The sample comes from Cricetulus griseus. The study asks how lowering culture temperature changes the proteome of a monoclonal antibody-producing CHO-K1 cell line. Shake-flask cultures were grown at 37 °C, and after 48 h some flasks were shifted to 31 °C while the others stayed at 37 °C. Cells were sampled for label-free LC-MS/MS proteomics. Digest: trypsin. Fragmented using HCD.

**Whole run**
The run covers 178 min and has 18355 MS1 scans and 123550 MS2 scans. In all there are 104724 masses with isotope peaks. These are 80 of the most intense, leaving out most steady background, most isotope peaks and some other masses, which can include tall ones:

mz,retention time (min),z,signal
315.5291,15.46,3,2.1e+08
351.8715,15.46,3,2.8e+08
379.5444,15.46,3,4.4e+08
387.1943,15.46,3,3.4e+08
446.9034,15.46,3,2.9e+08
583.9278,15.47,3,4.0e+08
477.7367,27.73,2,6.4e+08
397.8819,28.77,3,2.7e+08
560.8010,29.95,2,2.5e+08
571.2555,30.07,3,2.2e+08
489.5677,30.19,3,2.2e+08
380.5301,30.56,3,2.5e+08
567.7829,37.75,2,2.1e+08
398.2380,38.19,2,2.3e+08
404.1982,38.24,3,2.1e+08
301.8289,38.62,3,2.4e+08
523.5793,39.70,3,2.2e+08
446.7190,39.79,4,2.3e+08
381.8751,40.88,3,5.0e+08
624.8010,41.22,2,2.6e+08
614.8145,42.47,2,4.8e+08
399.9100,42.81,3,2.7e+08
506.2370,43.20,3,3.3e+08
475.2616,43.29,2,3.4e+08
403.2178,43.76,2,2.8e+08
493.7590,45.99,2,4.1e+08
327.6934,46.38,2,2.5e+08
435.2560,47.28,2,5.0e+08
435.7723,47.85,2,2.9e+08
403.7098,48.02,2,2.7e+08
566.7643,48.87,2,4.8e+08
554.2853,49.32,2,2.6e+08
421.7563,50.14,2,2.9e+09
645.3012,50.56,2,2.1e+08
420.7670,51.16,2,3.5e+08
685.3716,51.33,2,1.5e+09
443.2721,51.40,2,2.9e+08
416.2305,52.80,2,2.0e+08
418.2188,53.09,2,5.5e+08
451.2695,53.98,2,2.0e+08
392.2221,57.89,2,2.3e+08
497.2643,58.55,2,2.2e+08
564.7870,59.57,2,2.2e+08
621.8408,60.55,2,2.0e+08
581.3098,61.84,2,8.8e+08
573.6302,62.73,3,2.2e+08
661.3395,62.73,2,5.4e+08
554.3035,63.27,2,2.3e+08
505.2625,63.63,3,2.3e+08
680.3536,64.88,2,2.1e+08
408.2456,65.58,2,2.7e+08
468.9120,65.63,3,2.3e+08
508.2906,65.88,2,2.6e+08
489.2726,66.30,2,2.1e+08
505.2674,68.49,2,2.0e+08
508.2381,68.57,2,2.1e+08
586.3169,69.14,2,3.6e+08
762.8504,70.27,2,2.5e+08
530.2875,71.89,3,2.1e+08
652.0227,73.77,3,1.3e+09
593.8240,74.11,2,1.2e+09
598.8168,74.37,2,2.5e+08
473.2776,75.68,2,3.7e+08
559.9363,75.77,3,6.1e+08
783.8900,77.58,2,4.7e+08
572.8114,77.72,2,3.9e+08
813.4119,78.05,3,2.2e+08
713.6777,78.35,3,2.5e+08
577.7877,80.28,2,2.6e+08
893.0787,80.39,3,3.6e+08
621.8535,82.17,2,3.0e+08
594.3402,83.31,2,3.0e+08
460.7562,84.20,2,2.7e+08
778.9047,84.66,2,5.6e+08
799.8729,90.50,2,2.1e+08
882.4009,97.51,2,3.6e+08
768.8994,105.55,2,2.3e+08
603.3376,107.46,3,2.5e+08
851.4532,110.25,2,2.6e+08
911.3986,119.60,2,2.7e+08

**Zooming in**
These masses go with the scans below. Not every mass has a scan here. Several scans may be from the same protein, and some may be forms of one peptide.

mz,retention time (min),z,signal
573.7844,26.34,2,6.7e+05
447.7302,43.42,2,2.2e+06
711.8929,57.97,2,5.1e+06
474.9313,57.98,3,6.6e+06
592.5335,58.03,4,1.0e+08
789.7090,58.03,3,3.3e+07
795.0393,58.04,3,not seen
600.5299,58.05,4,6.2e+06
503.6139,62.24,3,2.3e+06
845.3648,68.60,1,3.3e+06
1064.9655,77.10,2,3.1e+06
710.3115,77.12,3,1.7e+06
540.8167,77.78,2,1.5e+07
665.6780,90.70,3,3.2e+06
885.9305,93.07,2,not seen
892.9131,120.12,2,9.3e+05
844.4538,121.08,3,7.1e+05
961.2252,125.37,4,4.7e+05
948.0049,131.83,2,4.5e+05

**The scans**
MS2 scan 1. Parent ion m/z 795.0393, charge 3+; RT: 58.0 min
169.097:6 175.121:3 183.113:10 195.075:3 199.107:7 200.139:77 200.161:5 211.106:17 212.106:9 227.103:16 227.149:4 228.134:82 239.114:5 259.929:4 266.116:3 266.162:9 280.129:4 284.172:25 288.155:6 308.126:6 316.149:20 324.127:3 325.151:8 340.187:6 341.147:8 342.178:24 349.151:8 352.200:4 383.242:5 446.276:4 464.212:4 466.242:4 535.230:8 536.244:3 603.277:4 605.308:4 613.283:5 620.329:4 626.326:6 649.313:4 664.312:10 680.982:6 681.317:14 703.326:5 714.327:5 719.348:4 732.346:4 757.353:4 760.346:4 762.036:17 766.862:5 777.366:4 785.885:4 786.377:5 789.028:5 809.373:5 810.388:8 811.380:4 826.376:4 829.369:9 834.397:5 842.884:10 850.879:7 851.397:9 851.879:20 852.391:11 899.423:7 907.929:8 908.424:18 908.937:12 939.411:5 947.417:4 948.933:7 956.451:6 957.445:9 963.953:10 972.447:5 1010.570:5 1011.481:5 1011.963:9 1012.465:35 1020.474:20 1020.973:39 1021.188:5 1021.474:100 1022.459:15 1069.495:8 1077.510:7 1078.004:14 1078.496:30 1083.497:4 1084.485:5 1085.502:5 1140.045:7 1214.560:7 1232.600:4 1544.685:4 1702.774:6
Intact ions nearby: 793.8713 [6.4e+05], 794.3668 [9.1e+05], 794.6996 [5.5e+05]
Identified fragments:
y2 +HK	284.17
y3 +V	383.24
y5 +NE	626.33
y7 +QW[Oxidation]	956.45
y8 +E	1085.50
y12	1544.69
y14 +GT	1702.77
y14^2	851.88
y15^2 +L	908.42
y17^2 +PE	1021.47
y17^3	681.32
y18^2 +N	1078.50
b2 +NL	228.13
b3 +N	342.18
b13^2	714.33
y2-18	266.16
y6-18	810.39
y6-17	811.38
y14-18^2	842.88
y15-18^2	899.42
y16-18^2	963.95
y17-18^2	1012.47
y18-18^2	1069.50
b2-17	211.11
b3-17	325.15
a2	200.14
p-18^3	789.03
internal PE-28	199.11
internal PE	227.10
internal PEL	340.19
internal NPE	341.15
internal PELGTD	613.28
Proposed peptide: NLNPELGTDTDKEQW[Oxidation]NEVHK [0.75] / anything else [0.25]
Source protein: L-lactate dehydrogenase (I79_017480, G3I255), if the peptide is right

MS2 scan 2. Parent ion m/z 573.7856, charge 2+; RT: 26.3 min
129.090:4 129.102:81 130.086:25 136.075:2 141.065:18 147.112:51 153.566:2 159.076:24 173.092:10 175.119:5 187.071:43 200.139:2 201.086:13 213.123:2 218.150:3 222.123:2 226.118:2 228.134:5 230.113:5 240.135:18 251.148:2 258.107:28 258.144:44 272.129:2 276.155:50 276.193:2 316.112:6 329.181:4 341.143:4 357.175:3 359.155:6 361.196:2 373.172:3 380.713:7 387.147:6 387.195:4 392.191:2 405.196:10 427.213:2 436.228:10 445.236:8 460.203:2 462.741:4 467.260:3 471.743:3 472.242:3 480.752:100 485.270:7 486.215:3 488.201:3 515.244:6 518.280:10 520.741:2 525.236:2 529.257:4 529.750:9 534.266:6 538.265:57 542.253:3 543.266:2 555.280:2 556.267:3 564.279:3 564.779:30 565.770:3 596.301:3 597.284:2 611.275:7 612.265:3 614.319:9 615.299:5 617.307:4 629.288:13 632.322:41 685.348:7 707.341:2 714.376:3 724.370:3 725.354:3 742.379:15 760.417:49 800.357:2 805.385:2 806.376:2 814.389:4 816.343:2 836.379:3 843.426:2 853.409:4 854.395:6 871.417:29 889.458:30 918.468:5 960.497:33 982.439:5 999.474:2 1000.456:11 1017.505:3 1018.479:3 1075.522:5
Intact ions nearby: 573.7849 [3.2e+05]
Identified fragments:
y1 +K	147.11
y2 +A	218.15
y7	760.42
y7^2	380.71
y8 +E	889.46
y8^2	445.24
y10 +EG	1075.52
y10^2	538.27
b2 +AE	201.09
b3 +G	258.11
b4 +E	387.15
b10	1000.46
y1-18	129.10
y1-17	130.09
y2-18	200.14
y8-18^2	436.23
y10-18^2	529.26
y10-17^2	529.75
b10-18	982.44
a2	173.09
a3	230.11
a4	359.16
p-18^2	564.78
internal EGE	316.11
Proposed peptide: AEGEIEGDKAK [0.65] / anything else [0.35]
Source protein: Non-histone chromosomal protein HMG-17 (I79_018989, G3I677), if the peptide is right

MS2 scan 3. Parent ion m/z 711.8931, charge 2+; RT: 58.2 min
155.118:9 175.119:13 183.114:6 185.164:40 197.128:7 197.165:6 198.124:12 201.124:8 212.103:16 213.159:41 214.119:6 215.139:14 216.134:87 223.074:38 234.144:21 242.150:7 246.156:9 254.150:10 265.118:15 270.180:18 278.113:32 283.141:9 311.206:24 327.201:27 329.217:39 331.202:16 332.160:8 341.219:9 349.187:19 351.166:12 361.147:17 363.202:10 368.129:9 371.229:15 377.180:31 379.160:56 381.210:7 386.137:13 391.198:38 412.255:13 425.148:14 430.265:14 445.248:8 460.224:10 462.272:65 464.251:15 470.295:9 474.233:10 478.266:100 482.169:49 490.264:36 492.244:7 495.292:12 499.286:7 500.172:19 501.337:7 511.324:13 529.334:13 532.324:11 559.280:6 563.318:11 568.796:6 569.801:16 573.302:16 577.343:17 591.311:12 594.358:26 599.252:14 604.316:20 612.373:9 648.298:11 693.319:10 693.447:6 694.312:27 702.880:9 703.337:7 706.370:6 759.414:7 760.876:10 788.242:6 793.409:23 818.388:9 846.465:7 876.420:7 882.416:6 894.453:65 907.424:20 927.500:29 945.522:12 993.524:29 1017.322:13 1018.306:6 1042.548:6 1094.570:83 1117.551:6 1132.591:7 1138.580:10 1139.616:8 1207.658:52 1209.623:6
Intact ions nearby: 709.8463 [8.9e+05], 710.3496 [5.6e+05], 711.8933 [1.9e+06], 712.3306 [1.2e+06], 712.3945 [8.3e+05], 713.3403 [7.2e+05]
Identified fragments:
y2 +SK	234.14
y3 +F	381.21
y4 +P	478.27
y6 +EV	706.37
y7 +S	793.41
y8 +T	894.45
y9 +V	993.52
y10 +T	1094.57
y11 +I	1207.66
b2 +SK	216.13
b3 +I	329.22
b4 +T	430.27
b5 +V	529.33
b8 +TSE	846.47
b9 +V	945.52
y3-18	363.20
b2-18	198.12
b3-18	311.21
b4-18	412.26
b5-18	511.32
b6-18	612.37
a5	501.34
internal PFS	332.16
Proposed peptide: SKITVTSEVPFSK [0.99]
Source protein: Large ribosomal subunit protein eL22 (Rpl22, A0A3L7IA10)

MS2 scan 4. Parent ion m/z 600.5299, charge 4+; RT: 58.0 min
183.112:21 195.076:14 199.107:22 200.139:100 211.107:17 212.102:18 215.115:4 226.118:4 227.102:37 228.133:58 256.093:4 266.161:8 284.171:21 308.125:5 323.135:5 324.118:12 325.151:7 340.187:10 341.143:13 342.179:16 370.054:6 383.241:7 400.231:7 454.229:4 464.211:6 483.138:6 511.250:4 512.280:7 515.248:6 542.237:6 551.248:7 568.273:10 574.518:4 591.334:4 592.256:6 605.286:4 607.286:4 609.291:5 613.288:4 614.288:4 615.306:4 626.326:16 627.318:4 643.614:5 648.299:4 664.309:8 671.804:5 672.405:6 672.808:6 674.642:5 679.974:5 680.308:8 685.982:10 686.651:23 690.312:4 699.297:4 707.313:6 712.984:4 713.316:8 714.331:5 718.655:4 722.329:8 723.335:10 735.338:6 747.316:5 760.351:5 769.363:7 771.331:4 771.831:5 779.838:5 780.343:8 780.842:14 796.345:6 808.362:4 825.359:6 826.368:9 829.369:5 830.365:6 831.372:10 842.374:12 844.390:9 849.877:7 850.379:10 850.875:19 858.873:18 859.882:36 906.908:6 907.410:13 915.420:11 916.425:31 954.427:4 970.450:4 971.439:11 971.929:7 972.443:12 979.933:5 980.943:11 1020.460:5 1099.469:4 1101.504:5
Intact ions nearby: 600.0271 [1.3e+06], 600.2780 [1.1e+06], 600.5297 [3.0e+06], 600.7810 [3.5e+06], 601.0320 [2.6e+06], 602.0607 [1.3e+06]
Identified fragments:
y2 +HK	284.17
y3 +V	383.24
y4 +E	512.28
y5 +N	626.33
y6 +W[Dioxidation]	844.39
y7 +Q	972.44
y8 +E	1101.50
y8^2	551.25
y9^2 +K	615.31
y10^2 +D	672.81
y11^2 +T	723.34
y12^2 +D	780.84
y13^2 +T	831.37
y14^2 +G	859.88
y15^2 +L	916.43
y16^2 +E	980.94
y17^3 +P	686.65
b2 +NL	228.13
b3 +N	342.18
b5 +PE	568.27
b13^2	714.33
y2-18	266.16
y5-17	609.29
y7-18	954.43
y8-18^2	542.24
y10-17^2	664.31
y12-18^2	771.83
y14-18^2	850.88
y15-18^2	907.41
y16-18^2	971.93
y17-18^2	1020.46
b2-17	211.11
b3-17	325.15
b14-18^2	769.36
a2	200.14
internal PE-28	199.11
internal NP	212.10
internal PE	227.10
internal NPE-18	323.14
internal PEL	340.19
internal NPE	341.14
internal LNPE	454.23
Proposed peptide: NLNPELGTDTDKEQW[Dioxidation]NEVHK [0.90]
Source protein: L-lactate dehydrogenase (I79_017480, G3I255)

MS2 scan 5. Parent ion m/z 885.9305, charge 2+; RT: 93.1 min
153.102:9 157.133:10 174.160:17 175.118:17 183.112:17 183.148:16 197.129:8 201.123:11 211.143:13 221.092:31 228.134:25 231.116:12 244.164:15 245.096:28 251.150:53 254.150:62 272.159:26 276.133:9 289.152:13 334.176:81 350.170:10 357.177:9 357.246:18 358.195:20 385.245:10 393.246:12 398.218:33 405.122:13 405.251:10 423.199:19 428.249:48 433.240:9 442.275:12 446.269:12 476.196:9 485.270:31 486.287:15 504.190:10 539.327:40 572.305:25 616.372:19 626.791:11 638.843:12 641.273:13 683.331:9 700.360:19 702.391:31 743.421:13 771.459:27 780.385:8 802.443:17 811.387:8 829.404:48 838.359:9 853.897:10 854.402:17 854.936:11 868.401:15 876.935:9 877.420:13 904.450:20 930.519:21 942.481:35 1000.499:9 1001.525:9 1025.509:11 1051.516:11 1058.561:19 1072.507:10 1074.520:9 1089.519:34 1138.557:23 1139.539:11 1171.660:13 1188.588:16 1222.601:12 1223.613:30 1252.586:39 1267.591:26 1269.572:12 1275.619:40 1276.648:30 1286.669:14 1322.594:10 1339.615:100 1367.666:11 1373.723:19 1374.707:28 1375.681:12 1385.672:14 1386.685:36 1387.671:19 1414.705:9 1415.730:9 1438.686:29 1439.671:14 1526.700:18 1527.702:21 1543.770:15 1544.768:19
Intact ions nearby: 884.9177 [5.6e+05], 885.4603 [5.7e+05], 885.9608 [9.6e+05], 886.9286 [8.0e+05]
Identified fragments:
y2 +PK	244.16
y4 +PS	428.25
y5 +G	485.27
y8 +SEQ	829.40
b15	1527.70
y8-18	811.39
b12-17	1269.57
p-18^2	876.94
p-17^2	877.42
Proposed peptide: QTNGNNSLISEQGPSPK [0.85] / anything else [0.15]
Source protein: Coagulation factor VIII (F8, A0A9J7GIV4)

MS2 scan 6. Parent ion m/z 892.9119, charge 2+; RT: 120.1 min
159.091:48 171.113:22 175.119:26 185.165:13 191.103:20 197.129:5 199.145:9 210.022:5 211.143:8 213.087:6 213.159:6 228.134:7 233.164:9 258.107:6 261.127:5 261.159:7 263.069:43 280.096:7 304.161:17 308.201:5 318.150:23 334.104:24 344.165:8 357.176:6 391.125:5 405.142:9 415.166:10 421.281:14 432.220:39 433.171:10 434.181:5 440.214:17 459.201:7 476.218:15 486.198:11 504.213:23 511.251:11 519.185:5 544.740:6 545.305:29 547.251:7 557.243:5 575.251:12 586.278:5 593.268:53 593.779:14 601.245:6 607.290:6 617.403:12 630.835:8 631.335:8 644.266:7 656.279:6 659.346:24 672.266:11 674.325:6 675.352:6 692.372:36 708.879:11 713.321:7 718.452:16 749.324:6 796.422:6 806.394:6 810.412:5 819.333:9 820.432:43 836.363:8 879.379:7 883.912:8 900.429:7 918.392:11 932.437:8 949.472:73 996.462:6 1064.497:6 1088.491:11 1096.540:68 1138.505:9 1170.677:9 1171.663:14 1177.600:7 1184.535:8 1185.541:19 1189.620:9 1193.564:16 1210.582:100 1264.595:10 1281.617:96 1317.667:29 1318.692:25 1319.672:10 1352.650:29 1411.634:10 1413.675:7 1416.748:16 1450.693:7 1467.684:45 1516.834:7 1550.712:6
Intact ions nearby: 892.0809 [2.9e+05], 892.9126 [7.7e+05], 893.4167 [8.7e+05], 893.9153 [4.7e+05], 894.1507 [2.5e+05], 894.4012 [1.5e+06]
Identified fragments:
y1 +R	175.12
y2 +E	304.16
y3 +Q	432.22
y4 +L	545.31
y5 +F	692.37
y6 +Q	820.43
y7 +E	949.47
y8 +F	1096.54
y9 +N	1210.58
y10 +A	1281.62
y11 +A	1352.65
y12 +D	1467.68
b2 +GI	171.11
b3 +M[Oxidation]	318.15
b4 +D	433.17
b5 +A	504.21
b6 +A	575.25
b8 +NF	836.36
y5-17	675.35
y7-17	932.44
y9-17	1193.56
y10-17	1264.60
y13-64	1550.71
b4-18	415.17
b5-64	440.21
b5-18	486.20
b6-64	511.25
b6-18	557.24
b7-17	672.27
b8-17	819.33
a5	476.22
a6	547.25
p-18^2	883.91
internal FL-28	233.16
internal EQ	258.11
internal IM[Oxidation]	261.13
internal FL	261.16
internal M[Oxidation]D	263.07
internal M[Oxidation]DA	334.10
internal M[Oxidation]DAA	405.14
Proposed peptide: GIM[Oxidation]DAANFEQFLQER [0.99]
Source protein: Large ribosomal subunit protein eL22 (Rpl22, A0A3L7IA10)

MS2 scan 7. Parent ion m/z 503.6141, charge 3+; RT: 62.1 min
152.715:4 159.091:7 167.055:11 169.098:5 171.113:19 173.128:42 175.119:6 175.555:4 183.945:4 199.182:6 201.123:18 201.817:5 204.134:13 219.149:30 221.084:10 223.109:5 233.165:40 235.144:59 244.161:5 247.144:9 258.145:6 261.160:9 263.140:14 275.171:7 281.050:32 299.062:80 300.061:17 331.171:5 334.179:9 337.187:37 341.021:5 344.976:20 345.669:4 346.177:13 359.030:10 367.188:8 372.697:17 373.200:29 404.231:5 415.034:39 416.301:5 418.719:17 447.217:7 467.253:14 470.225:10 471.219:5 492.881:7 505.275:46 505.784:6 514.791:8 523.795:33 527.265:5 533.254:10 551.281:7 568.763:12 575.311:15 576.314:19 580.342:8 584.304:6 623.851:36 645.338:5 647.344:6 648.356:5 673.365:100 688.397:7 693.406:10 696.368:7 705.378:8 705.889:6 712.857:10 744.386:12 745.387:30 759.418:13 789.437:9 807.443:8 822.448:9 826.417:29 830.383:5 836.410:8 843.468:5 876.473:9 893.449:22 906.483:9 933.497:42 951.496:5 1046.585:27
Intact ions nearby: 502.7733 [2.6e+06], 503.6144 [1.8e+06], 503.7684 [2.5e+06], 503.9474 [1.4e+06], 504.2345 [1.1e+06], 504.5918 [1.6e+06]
Identified fragments:
y2 +GK	204.13
y4 +NE	447.22
y5 +K	575.31
y6 +L	688.40
y7 +T	789.44
y8 +S	876.47
y9 +G	933.50
y9^2	467.25
y10 +L	1046.59
y10^2	523.80
y11^2 +I	580.34
y12^2 +S	623.85
y13^2 +Y	705.38
b2 +VY	263.14
y10-18^2	514.79
y13-18^2	696.37
b13-17^2	673.37
a2	235.14
internal LGS	258.15
Proposed peptide: VYSILGSTLKNEGK [0.99]
Source protein: WD repeat-containing protein 1 (Wdr1, A0A9J7EYX9)

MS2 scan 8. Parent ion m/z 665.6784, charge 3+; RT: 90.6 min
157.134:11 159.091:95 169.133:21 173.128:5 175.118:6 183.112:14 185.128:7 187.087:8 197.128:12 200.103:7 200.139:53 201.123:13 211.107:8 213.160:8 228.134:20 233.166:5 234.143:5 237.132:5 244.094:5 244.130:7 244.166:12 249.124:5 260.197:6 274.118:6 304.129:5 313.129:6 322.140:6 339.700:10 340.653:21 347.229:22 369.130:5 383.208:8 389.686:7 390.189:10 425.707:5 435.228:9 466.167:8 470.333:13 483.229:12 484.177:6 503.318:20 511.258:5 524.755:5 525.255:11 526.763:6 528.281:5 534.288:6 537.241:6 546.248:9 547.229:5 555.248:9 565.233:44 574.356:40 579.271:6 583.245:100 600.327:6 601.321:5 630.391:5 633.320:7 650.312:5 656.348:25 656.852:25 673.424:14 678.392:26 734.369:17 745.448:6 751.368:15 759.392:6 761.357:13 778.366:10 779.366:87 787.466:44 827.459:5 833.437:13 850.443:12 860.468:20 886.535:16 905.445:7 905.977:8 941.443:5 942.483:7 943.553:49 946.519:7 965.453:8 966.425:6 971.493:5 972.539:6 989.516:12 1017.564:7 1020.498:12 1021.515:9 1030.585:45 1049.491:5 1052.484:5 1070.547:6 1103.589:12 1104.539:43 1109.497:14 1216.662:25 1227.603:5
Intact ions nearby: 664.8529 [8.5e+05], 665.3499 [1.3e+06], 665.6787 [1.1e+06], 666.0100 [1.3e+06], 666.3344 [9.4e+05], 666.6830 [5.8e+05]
Identified fragments:
y2 +LK	260.20
y3 +S	347.23
y5 +GV	503.32
y6 +A	574.36
y7 +V	673.42
y8 +N	787.47
y9 +V	886.54
y10 +G	943.55
y11 +S	1030.59
y12 +W	1216.66
b5	484.18
b6 +V	583.25
b7^2 +P	340.65
b8 +V	779.37
b8^2	390.19
b9 +W	965.45
b9^2	483.23
b10 +S	1052.48
b11 +G	1109.50
b11^2	555.25
y12-17^2	600.33
b5-18	466.17
b6-18	565.23
b8-18	761.36
b11-18^2	546.25
a8	751.37
internal VP-28	169.13
internal SL-28	173.13
internal SL-18	183.11
internal VP	197.13
internal SL	201.12
internal VAG	228.13
internal SGV	244.13
internal WS	274.12
internal PVW	383.21
Imm-W	159.09
Proposed peptide: HGDSSVPVWSGVNVAGVSLK [0.99]
Source protein: L-lactate dehydrogenase (I79_017480, G3I255)

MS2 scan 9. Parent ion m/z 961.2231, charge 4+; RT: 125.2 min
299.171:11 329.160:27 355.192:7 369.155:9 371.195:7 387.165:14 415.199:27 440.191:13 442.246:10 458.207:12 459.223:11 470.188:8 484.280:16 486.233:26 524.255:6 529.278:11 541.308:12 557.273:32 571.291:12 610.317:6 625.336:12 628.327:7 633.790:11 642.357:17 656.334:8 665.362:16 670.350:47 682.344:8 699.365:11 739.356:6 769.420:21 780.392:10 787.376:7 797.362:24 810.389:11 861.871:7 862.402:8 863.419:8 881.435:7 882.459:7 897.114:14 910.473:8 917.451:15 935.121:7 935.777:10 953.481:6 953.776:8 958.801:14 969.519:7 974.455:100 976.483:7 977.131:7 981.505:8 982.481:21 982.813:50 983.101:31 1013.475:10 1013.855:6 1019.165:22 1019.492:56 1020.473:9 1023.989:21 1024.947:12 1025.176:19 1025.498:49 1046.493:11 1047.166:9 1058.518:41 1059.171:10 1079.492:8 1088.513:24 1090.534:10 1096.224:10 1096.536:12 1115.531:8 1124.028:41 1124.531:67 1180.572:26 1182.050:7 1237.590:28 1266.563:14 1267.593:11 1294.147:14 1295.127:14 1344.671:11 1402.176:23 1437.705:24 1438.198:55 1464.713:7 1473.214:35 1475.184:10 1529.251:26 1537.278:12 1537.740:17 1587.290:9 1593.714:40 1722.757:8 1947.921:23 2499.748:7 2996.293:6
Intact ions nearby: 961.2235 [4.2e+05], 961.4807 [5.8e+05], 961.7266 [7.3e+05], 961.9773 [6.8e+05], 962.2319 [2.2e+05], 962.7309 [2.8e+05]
Identified fragments:
y5	665.36
y6 +D	780.39
y7 +H	917.45
y7^2	459.22
y8 +E	1046.49
y10 +GY	1266.56
y10^2	633.79
y13 +PTE	1593.71
y13^2	797.36
y14 +E	1722.76
y14^2	861.87
y16 +PK	1947.92
y16^2	974.46
y17^2 +V	1023.99
y18^2 +E	1088.51
y19^2 +A	1124.03
y20^2 +L	1180.57
y20^3	787.38
y21^2 +N	1237.59
y22^2 +L	1294.15
y23^2 +T	1344.67
y24^2 +D	1402.18
y24^3	935.12
y25^2 +A	1437.71
y25^3	958.80
y26^2 +A	1473.21
y26^3	982.48
y27^3 +Q	1025.18
b3 +VEW	415.20
b4 +A	486.23
b5 +A	557.27
b6 +L	670.35
b7 +V	769.42
y18-18^2	1079.49
y19-17^2	1115.53
y26-17^2	1464.71
a5	529.28
a6	642.36
internal VQA	299.17
internal WAA	329.16
internal EWA-18	369.16
internal EWA	387.17
internal WAAL	442.25
internal EWAA	458.21
internal PKEPTE	682.34
y26^3 iso1	982.81
y19^2 iso1	1124.53
y25^2 iso1	1438.20
Proposed peptide: VEWAALVQAADTLNLAEVPKEPTEGYEHDETFLR [0.99]
Source protein: Multifunctional methyltransferase subunit TRM112-like protein (Trmt112, A0A9J7JLJ3)

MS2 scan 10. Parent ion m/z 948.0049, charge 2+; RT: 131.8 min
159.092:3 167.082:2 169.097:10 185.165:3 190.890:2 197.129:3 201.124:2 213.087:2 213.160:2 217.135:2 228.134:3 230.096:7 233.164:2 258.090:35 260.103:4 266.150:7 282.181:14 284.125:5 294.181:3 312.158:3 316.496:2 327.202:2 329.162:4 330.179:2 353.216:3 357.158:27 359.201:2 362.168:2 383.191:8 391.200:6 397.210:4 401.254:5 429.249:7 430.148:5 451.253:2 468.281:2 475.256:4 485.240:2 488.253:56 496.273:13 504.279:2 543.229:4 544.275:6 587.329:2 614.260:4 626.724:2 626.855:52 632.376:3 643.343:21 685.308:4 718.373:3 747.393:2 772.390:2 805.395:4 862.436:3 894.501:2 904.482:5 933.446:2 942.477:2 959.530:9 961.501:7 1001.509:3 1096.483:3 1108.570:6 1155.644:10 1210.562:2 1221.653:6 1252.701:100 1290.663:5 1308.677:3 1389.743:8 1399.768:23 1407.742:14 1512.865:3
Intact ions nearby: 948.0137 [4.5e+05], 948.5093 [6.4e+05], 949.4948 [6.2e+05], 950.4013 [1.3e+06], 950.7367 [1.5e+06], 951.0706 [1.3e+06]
Identified fragments:
y4	488.25
y5 +V	587.33
b4	391.20
b5 +I	504.28
b6 +K	632.38
b7 +D	747.39
b8 +D	862.44
b9 +V	961.50
b10 +F	1108.57
b11 +L	1221.65
b12 +S	1308.68
b13 +V	1407.74
y2-18	213.16
b12-18	1290.66
b13-18	1389.74
internal VPC[Carbamidomethyl]	357.16
internal DVFL	475.26
Proposed peptide: GLYGIKDDVFLSVPC[Carbamidomethyl]VL [0.99]
Source protein: L-lactate dehydrogenase (I79_017480, G3I255)

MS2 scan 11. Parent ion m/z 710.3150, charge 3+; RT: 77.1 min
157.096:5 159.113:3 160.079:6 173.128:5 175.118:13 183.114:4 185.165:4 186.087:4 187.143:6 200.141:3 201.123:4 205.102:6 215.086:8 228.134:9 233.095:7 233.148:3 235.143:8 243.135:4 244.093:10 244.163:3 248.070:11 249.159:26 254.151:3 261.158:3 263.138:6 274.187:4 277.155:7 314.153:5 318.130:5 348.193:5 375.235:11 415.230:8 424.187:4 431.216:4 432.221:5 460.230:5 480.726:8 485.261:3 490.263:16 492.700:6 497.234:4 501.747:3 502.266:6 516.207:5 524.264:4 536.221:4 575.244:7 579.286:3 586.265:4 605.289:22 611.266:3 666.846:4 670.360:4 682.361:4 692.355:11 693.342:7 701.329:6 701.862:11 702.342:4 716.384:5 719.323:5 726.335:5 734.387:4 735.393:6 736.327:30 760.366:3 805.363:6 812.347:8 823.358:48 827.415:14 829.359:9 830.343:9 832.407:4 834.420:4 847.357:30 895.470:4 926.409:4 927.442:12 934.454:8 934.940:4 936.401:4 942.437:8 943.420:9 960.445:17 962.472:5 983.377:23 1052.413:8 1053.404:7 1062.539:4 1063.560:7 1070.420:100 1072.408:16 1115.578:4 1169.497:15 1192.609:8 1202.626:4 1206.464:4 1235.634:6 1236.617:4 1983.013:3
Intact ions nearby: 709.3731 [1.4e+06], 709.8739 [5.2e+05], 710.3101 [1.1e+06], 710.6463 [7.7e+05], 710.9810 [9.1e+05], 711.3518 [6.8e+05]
Identified fragments:
y1 +R	175.12
y2 +V	274.19
y3 +T	375.24
y4 +D	490.26
y5 +D	605.29
y6 +M	736.33
y7 +S	823.36
y8 +C[Carbamidomethyl]	983.38
y9 +S	1070.42
y10 +V	1169.50
b2 +MT	233.10
b5 +VNE	575.24
b8 +SGQ	847.36
b9 +L	960.45
y9-18	1052.41
y9-17	1053.40
b2-18	215.09
b3-18	314.15
b8-18	829.36
b8-17	830.34
b9-18	942.44
b9-17	943.42
a2	205.10
internal TV-28	173.13
internal TV-18	183.11
internal GQ	186.09
internal TV	201.12
internal NE	244.09
internal SC[Carbamidomethyl]	248.07
Proposed peptide: MTVNESGQLVSC[Carbamidomethyl]SMDDTVR [0.99]
Source protein: WD repeat-containing protein 1 (Wdr1, A0A9J7EYX9)

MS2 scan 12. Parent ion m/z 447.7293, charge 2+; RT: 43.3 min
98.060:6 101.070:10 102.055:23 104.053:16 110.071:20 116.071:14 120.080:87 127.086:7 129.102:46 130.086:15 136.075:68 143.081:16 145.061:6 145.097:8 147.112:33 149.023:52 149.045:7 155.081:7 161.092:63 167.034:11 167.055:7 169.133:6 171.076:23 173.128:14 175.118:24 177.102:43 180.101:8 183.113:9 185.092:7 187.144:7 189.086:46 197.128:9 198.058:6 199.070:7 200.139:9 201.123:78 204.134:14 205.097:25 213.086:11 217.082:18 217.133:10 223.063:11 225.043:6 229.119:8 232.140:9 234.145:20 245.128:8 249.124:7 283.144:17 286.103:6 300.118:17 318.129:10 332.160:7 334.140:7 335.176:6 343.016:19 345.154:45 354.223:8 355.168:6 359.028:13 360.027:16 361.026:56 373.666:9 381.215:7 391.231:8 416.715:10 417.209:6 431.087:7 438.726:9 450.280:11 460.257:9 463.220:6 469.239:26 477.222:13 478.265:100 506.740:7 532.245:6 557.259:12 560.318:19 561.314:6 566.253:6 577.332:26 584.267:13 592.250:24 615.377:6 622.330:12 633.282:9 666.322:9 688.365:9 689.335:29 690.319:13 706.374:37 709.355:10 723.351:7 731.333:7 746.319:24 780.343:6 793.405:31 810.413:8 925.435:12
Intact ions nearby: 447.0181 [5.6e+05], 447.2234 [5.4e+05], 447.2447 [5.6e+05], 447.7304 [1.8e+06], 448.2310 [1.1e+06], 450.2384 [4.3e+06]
Against scan 3, this peptide measures about 528.33 Da lighter. Recurring here: scan 3's y2, y3, y4, y6 and y7. Shifted by that mass: that scan's b8 to 318.13 (b3 here).
Identified fragments:
y1 +K	147.11
y2 +S	234.15
y3 +F	381.22
y4 +P	478.27
y5 +V	577.33
y6 +E	706.37
y7 +S	793.41
b2 +TS	189.09
b3 +E	318.13
y1-18	129.10
y1-17	130.09
y4-18	460.26
y6-18	688.37
b2-18	171.08
b3-18	300.12
a2	161.09
p-18^2	438.73
internal PFS	332.16
Imm-E	102.06
Imm-F	120.08
Proposed peptide: TSEVPFSK [0.99]
Source protein: Large ribosomal subunit protein eL22 (Rpl22, A0A3L7IA10)

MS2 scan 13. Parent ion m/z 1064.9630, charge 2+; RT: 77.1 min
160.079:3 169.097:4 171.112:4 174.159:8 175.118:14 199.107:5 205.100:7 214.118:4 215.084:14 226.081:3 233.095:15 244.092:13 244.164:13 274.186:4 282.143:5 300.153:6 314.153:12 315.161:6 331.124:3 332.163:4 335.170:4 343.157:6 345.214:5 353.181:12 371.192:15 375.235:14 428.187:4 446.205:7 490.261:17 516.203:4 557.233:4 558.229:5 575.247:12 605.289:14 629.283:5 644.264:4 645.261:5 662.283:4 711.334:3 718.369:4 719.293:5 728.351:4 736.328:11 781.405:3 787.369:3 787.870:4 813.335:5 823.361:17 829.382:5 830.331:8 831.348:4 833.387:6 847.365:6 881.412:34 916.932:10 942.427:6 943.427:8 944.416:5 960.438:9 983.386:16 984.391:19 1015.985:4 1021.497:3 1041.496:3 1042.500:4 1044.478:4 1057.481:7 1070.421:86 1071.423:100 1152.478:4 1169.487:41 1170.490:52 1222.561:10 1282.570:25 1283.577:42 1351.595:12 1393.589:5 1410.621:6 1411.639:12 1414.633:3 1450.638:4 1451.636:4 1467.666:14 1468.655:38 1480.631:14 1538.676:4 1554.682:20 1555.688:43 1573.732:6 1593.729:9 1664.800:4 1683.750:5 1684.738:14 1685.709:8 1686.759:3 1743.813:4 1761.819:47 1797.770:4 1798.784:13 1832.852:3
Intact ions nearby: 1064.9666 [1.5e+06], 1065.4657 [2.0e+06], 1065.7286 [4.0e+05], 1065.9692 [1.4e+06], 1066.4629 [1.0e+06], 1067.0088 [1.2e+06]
Same neutral mass as scan 11, at another charge and at about the same time. The peaks in common include scan 11's y3, y4, y5, y6, y7, y8, y9 and y10.
Identified fragments:
y1 +R	175.12
y2 +V	274.19
y3 +T	375.24
y4 +D	490.26
y5 +D	605.29
y6 +M	736.33
y7 +S	823.36
y8 +C[Carbamidomethyl]	983.39
y9 +S	1070.42
y10 +V	1169.49
y11 +L	1282.57
y12 +Q	1410.62
y13 +G	1467.67
y14 +S	1554.68
y15 +E	1683.75
y16 +N	1797.77
b2 +MT	233.10
b3 +V	332.16
b4 +N	446.21
b5 +E	575.25
b6 +S	662.28
b7 +G	719.29
b8 +Q	847.37
b9 +L	960.44
b13	1393.59
y10-17	1152.48
y13-17	1450.64
b2-18	215.08
b3-18	314.15
b5-18	557.23
b5-17	558.23
b6-18	644.26
b6-17	645.26
b8-17	830.33
b9-18	942.43
b9-17	943.43
b10-18	1041.50
b10-17	1042.50
a2	205.10
internal NES	331.12
internal VNE	343.16
y8 iso1	984.39
y9 iso1	1071.42
y10 iso1	1170.49
y13-17 iso1	1451.64
Proposed peptide: MTVNESGQLVSC[Carbamidomethyl]SMDDTVR [0.99]
Source protein: WD repeat-containing protein 1 (Wdr1, A0A9J7EYX9)

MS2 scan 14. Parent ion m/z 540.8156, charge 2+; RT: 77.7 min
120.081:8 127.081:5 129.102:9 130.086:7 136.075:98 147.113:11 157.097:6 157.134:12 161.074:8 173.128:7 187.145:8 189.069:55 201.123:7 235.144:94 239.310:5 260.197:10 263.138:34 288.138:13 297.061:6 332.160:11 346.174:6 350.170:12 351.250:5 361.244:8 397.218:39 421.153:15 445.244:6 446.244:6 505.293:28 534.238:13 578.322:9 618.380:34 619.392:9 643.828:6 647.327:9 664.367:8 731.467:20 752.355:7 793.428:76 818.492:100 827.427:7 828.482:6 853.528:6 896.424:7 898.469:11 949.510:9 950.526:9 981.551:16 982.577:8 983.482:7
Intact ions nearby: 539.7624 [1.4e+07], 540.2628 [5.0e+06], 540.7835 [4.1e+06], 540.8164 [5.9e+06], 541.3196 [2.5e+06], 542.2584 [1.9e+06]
Against scan 7, this peptide measures about 428.20 Da lighter. Recurring here: scan 7's b2. Moved by the same mass: that scan's y6 to 260.20 (y2 here), y9 to 505.29 (y5 here), y10 to 618.38 (y6 here).
Identified fragments:
y1 +K	147.11
y2 +L	260.20
y3 +T	361.24
y5 +GS	505.29
y6 +L	618.38
y7 +I	731.47
y8 +S	818.49
y9 +Y	981.55
b2 +VY	263.14
b3 +S	350.17
y1-18	129.10
y1-17	130.09
b3-18	332.16
b4-18	445.24
a2	235.14
internal SI-28	173.13
internal SI	201.12
Imm-Y	136.08
Proposed peptide: VYSILGSTLK [0.99]
Source protein: WD repeat-containing protein 1 (Wdr1, A0A9J7EYX9)

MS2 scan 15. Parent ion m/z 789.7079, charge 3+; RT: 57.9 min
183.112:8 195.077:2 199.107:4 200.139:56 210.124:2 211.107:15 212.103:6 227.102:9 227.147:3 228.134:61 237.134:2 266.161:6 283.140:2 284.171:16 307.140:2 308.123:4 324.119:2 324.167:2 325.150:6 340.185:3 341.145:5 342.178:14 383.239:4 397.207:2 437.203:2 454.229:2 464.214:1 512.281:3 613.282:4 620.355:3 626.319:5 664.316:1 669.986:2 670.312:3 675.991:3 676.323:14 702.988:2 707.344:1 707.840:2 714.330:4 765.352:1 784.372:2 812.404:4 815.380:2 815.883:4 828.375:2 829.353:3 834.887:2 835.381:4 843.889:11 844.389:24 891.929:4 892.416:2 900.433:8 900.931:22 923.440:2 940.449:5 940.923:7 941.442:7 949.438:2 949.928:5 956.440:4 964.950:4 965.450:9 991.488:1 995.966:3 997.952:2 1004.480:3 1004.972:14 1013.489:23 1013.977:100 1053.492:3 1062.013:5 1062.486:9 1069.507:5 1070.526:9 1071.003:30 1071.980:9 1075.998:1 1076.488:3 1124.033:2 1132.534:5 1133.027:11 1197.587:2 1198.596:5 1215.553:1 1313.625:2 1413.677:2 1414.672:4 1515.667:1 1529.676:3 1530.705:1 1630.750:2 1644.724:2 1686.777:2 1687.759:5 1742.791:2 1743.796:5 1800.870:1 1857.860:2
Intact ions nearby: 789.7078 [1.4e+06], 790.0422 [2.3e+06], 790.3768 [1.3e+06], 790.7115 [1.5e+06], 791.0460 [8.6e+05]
Relative to scan 4, this peptide measures about 31.99 Da lighter. The peaks in common include scan 4's b2, b3, b13^2, y2, y3, y4 and y5. Shifted by that mass, divided by the ion's charge: scan 4's y6 to 812.40, y7 to 940.45, y8 to 1069.51, y11^2 to 707.34, y13^2 to 815.38.
Identified fragments:
y2 +HK	284.17
y3 +V	383.24
y4 +E	512.28
y5 +N	626.32
y6 +W	812.40
y7 +Q	940.45
y8 +E	1069.51
y9 +K	1197.59
y11 +TD	1413.68
y11^2	707.34
y13^2 +TD	815.38
y14 +G	1686.78
y14^2	843.89
y15^2 +L	900.43
y16^2 +E	964.95
y17^2 +P	1013.49
y17^3	675.99
b2 +NL	228.13
b3 +N	342.18
b13^2	714.33
y2-18	266.16
y7-17	923.44
y14-18^2	834.89
y14-17^2	835.38
y15-17^2	891.93
y16-17^2	956.44
y17-18^2	1004.48
y17-17^2	1004.97
b2-18	210.12
b2-17	211.11
b3-18	324.17
b3-17	325.15
a2	200.14
internal PE-28	199.11
internal NP	212.10
internal PE	227.10
internal VH	237.13
internal PEL	340.19
internal NPE	341.15
internal PELG	397.21
internal LNPE	454.23
internal PELGTD	613.28
y11^2 iso1	707.84
Proposed peptide: NLNPELGTDTDKEQWNEVHK [0.99]
Source protein: L-lactate dehydrogenase (I79_017480, G3I255)

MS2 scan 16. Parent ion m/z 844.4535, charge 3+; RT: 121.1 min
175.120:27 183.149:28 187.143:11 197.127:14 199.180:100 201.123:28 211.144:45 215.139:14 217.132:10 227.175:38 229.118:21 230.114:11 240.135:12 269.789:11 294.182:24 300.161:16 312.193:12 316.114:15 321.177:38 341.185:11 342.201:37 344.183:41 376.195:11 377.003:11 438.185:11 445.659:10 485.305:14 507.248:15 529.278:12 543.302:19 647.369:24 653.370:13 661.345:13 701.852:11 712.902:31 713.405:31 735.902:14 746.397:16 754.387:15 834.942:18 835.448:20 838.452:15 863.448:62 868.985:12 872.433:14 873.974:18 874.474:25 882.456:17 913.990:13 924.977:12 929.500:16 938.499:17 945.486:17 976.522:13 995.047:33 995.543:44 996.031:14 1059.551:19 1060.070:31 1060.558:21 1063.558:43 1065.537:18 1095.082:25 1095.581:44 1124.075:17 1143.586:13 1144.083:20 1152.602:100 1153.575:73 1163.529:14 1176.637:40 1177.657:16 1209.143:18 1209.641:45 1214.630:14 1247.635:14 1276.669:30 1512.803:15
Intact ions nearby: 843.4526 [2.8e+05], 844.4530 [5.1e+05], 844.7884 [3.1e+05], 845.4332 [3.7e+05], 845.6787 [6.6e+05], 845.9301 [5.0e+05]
Identified fragments:
y3 +SSK	321.18
y7	647.37
y9 +SE	863.45
y10 +I	976.52
y11 +S	1063.56
y12 +L	1176.64
y16^2	838.45
y17^2 +A	873.97
y18^2 +E	938.50
y19^2 +L	995.05
y20^2 +E	1059.55
y21^2 +A	1095.08
y22^2 +D	1152.60
y23^2 +L	1209.14
b2 +IL	227.18
b3 +D	342.20
y18-18^2	929.50
y22-18^2	1143.59
y22-17^2	1144.08
a2	199.18
internal DAE	316.11
y17^2 iso1	874.47
y19^2 iso1	995.54
y21^2 iso1	1095.58
y23^2 iso1	1209.64
Proposed peptide: ILDAELEAELEKLSISEGGLVSSK isolated at M+1 [0.99]
Source protein: Charged multivesicular body protein 7 (Chmp7, G3GUZ0)

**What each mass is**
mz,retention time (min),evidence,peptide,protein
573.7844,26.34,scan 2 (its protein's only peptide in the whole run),AEGEIEGDKAK (uncertain),"Non-histone chromosomal protein HMG-17 (G3I677), if the peptide is right (rests on one peptide)"
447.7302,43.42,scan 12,TSEVPFSK,Rpl22
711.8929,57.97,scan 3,SKITVTSEVPFSK,Rpl22
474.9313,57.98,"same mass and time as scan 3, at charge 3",SKITVTSEVPFSK,Rpl22
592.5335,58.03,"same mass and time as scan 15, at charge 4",NLNPELGTDTDKEQWNEVHK,L-lactate dehydrogenase (G3I255)
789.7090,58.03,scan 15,NLNPELGTDTDKEQWNEVHK,L-lactate dehydrogenase (G3I255)
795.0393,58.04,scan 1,NLNPELGTDTDKEQW[Oxidation]NEVHK (uncertain),"L-lactate dehydrogenase (G3I255), if the peptide is right"
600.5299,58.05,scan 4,NLNPELGTDTDKEQW[Dioxidation]NEVHK,L-lactate dehydrogenase (G3I255)
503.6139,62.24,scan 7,VYSILGSTLKNEGK,Wdr1
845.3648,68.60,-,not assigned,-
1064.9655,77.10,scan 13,MTVNESGQLVSC[Carbamidomethyl]SMDDTVR,Wdr1
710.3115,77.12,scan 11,MTVNESGQLVSC[Carbamidomethyl]SMDDTVR,Wdr1
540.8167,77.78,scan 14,VYSILGSTLK,Wdr1
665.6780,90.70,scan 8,HGDSSVPVWSGVNVAGVSLK,L-lactate dehydrogenase (G3I255)
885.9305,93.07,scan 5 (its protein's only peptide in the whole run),QTNGNNSLISEQGPSPK,Coagulation factor VIII (A0A9J7GIV4) (rests on one peptide)
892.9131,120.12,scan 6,GIM[Oxidation]DAANFEQFLQER,Rpl22
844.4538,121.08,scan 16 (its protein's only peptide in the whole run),ILDAELEAELEKLSISEGGLVSSK isolated at M+1,Chmp7 (rests on one peptide)
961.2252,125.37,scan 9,VEWAALVQAADTLNLAEVPKEPTEGYEHDETFLR,Trmt112
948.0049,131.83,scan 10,GLYGIKDDVFLSVPC[Carbamidomethyl]VL,L-lactate dehydrogenase (G3I255)

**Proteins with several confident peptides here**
- Scans 3, 6 and 12: 3 peptides of Large ribosomal subunit protein eL22 (Rpl22, A0A3L7IA10). These scans cover residues 32-46 and 68-80 of its 128 residues.
- Scans 4, 8, 10 and 15: 3 peptides of L-lactate dehydrogenase (I79_017480, G3I255). These scans cover residues 243-282 and 329-345 of its 382 residues. Scan 1 may belong here too.
- Scans 7, 11, 13 and 14: 3 peptides of WD repeat-containing protein 1 (Wdr1, A0A9J7EYX9). These scans cover residues 371-389 and 471-484 of its 606 residues.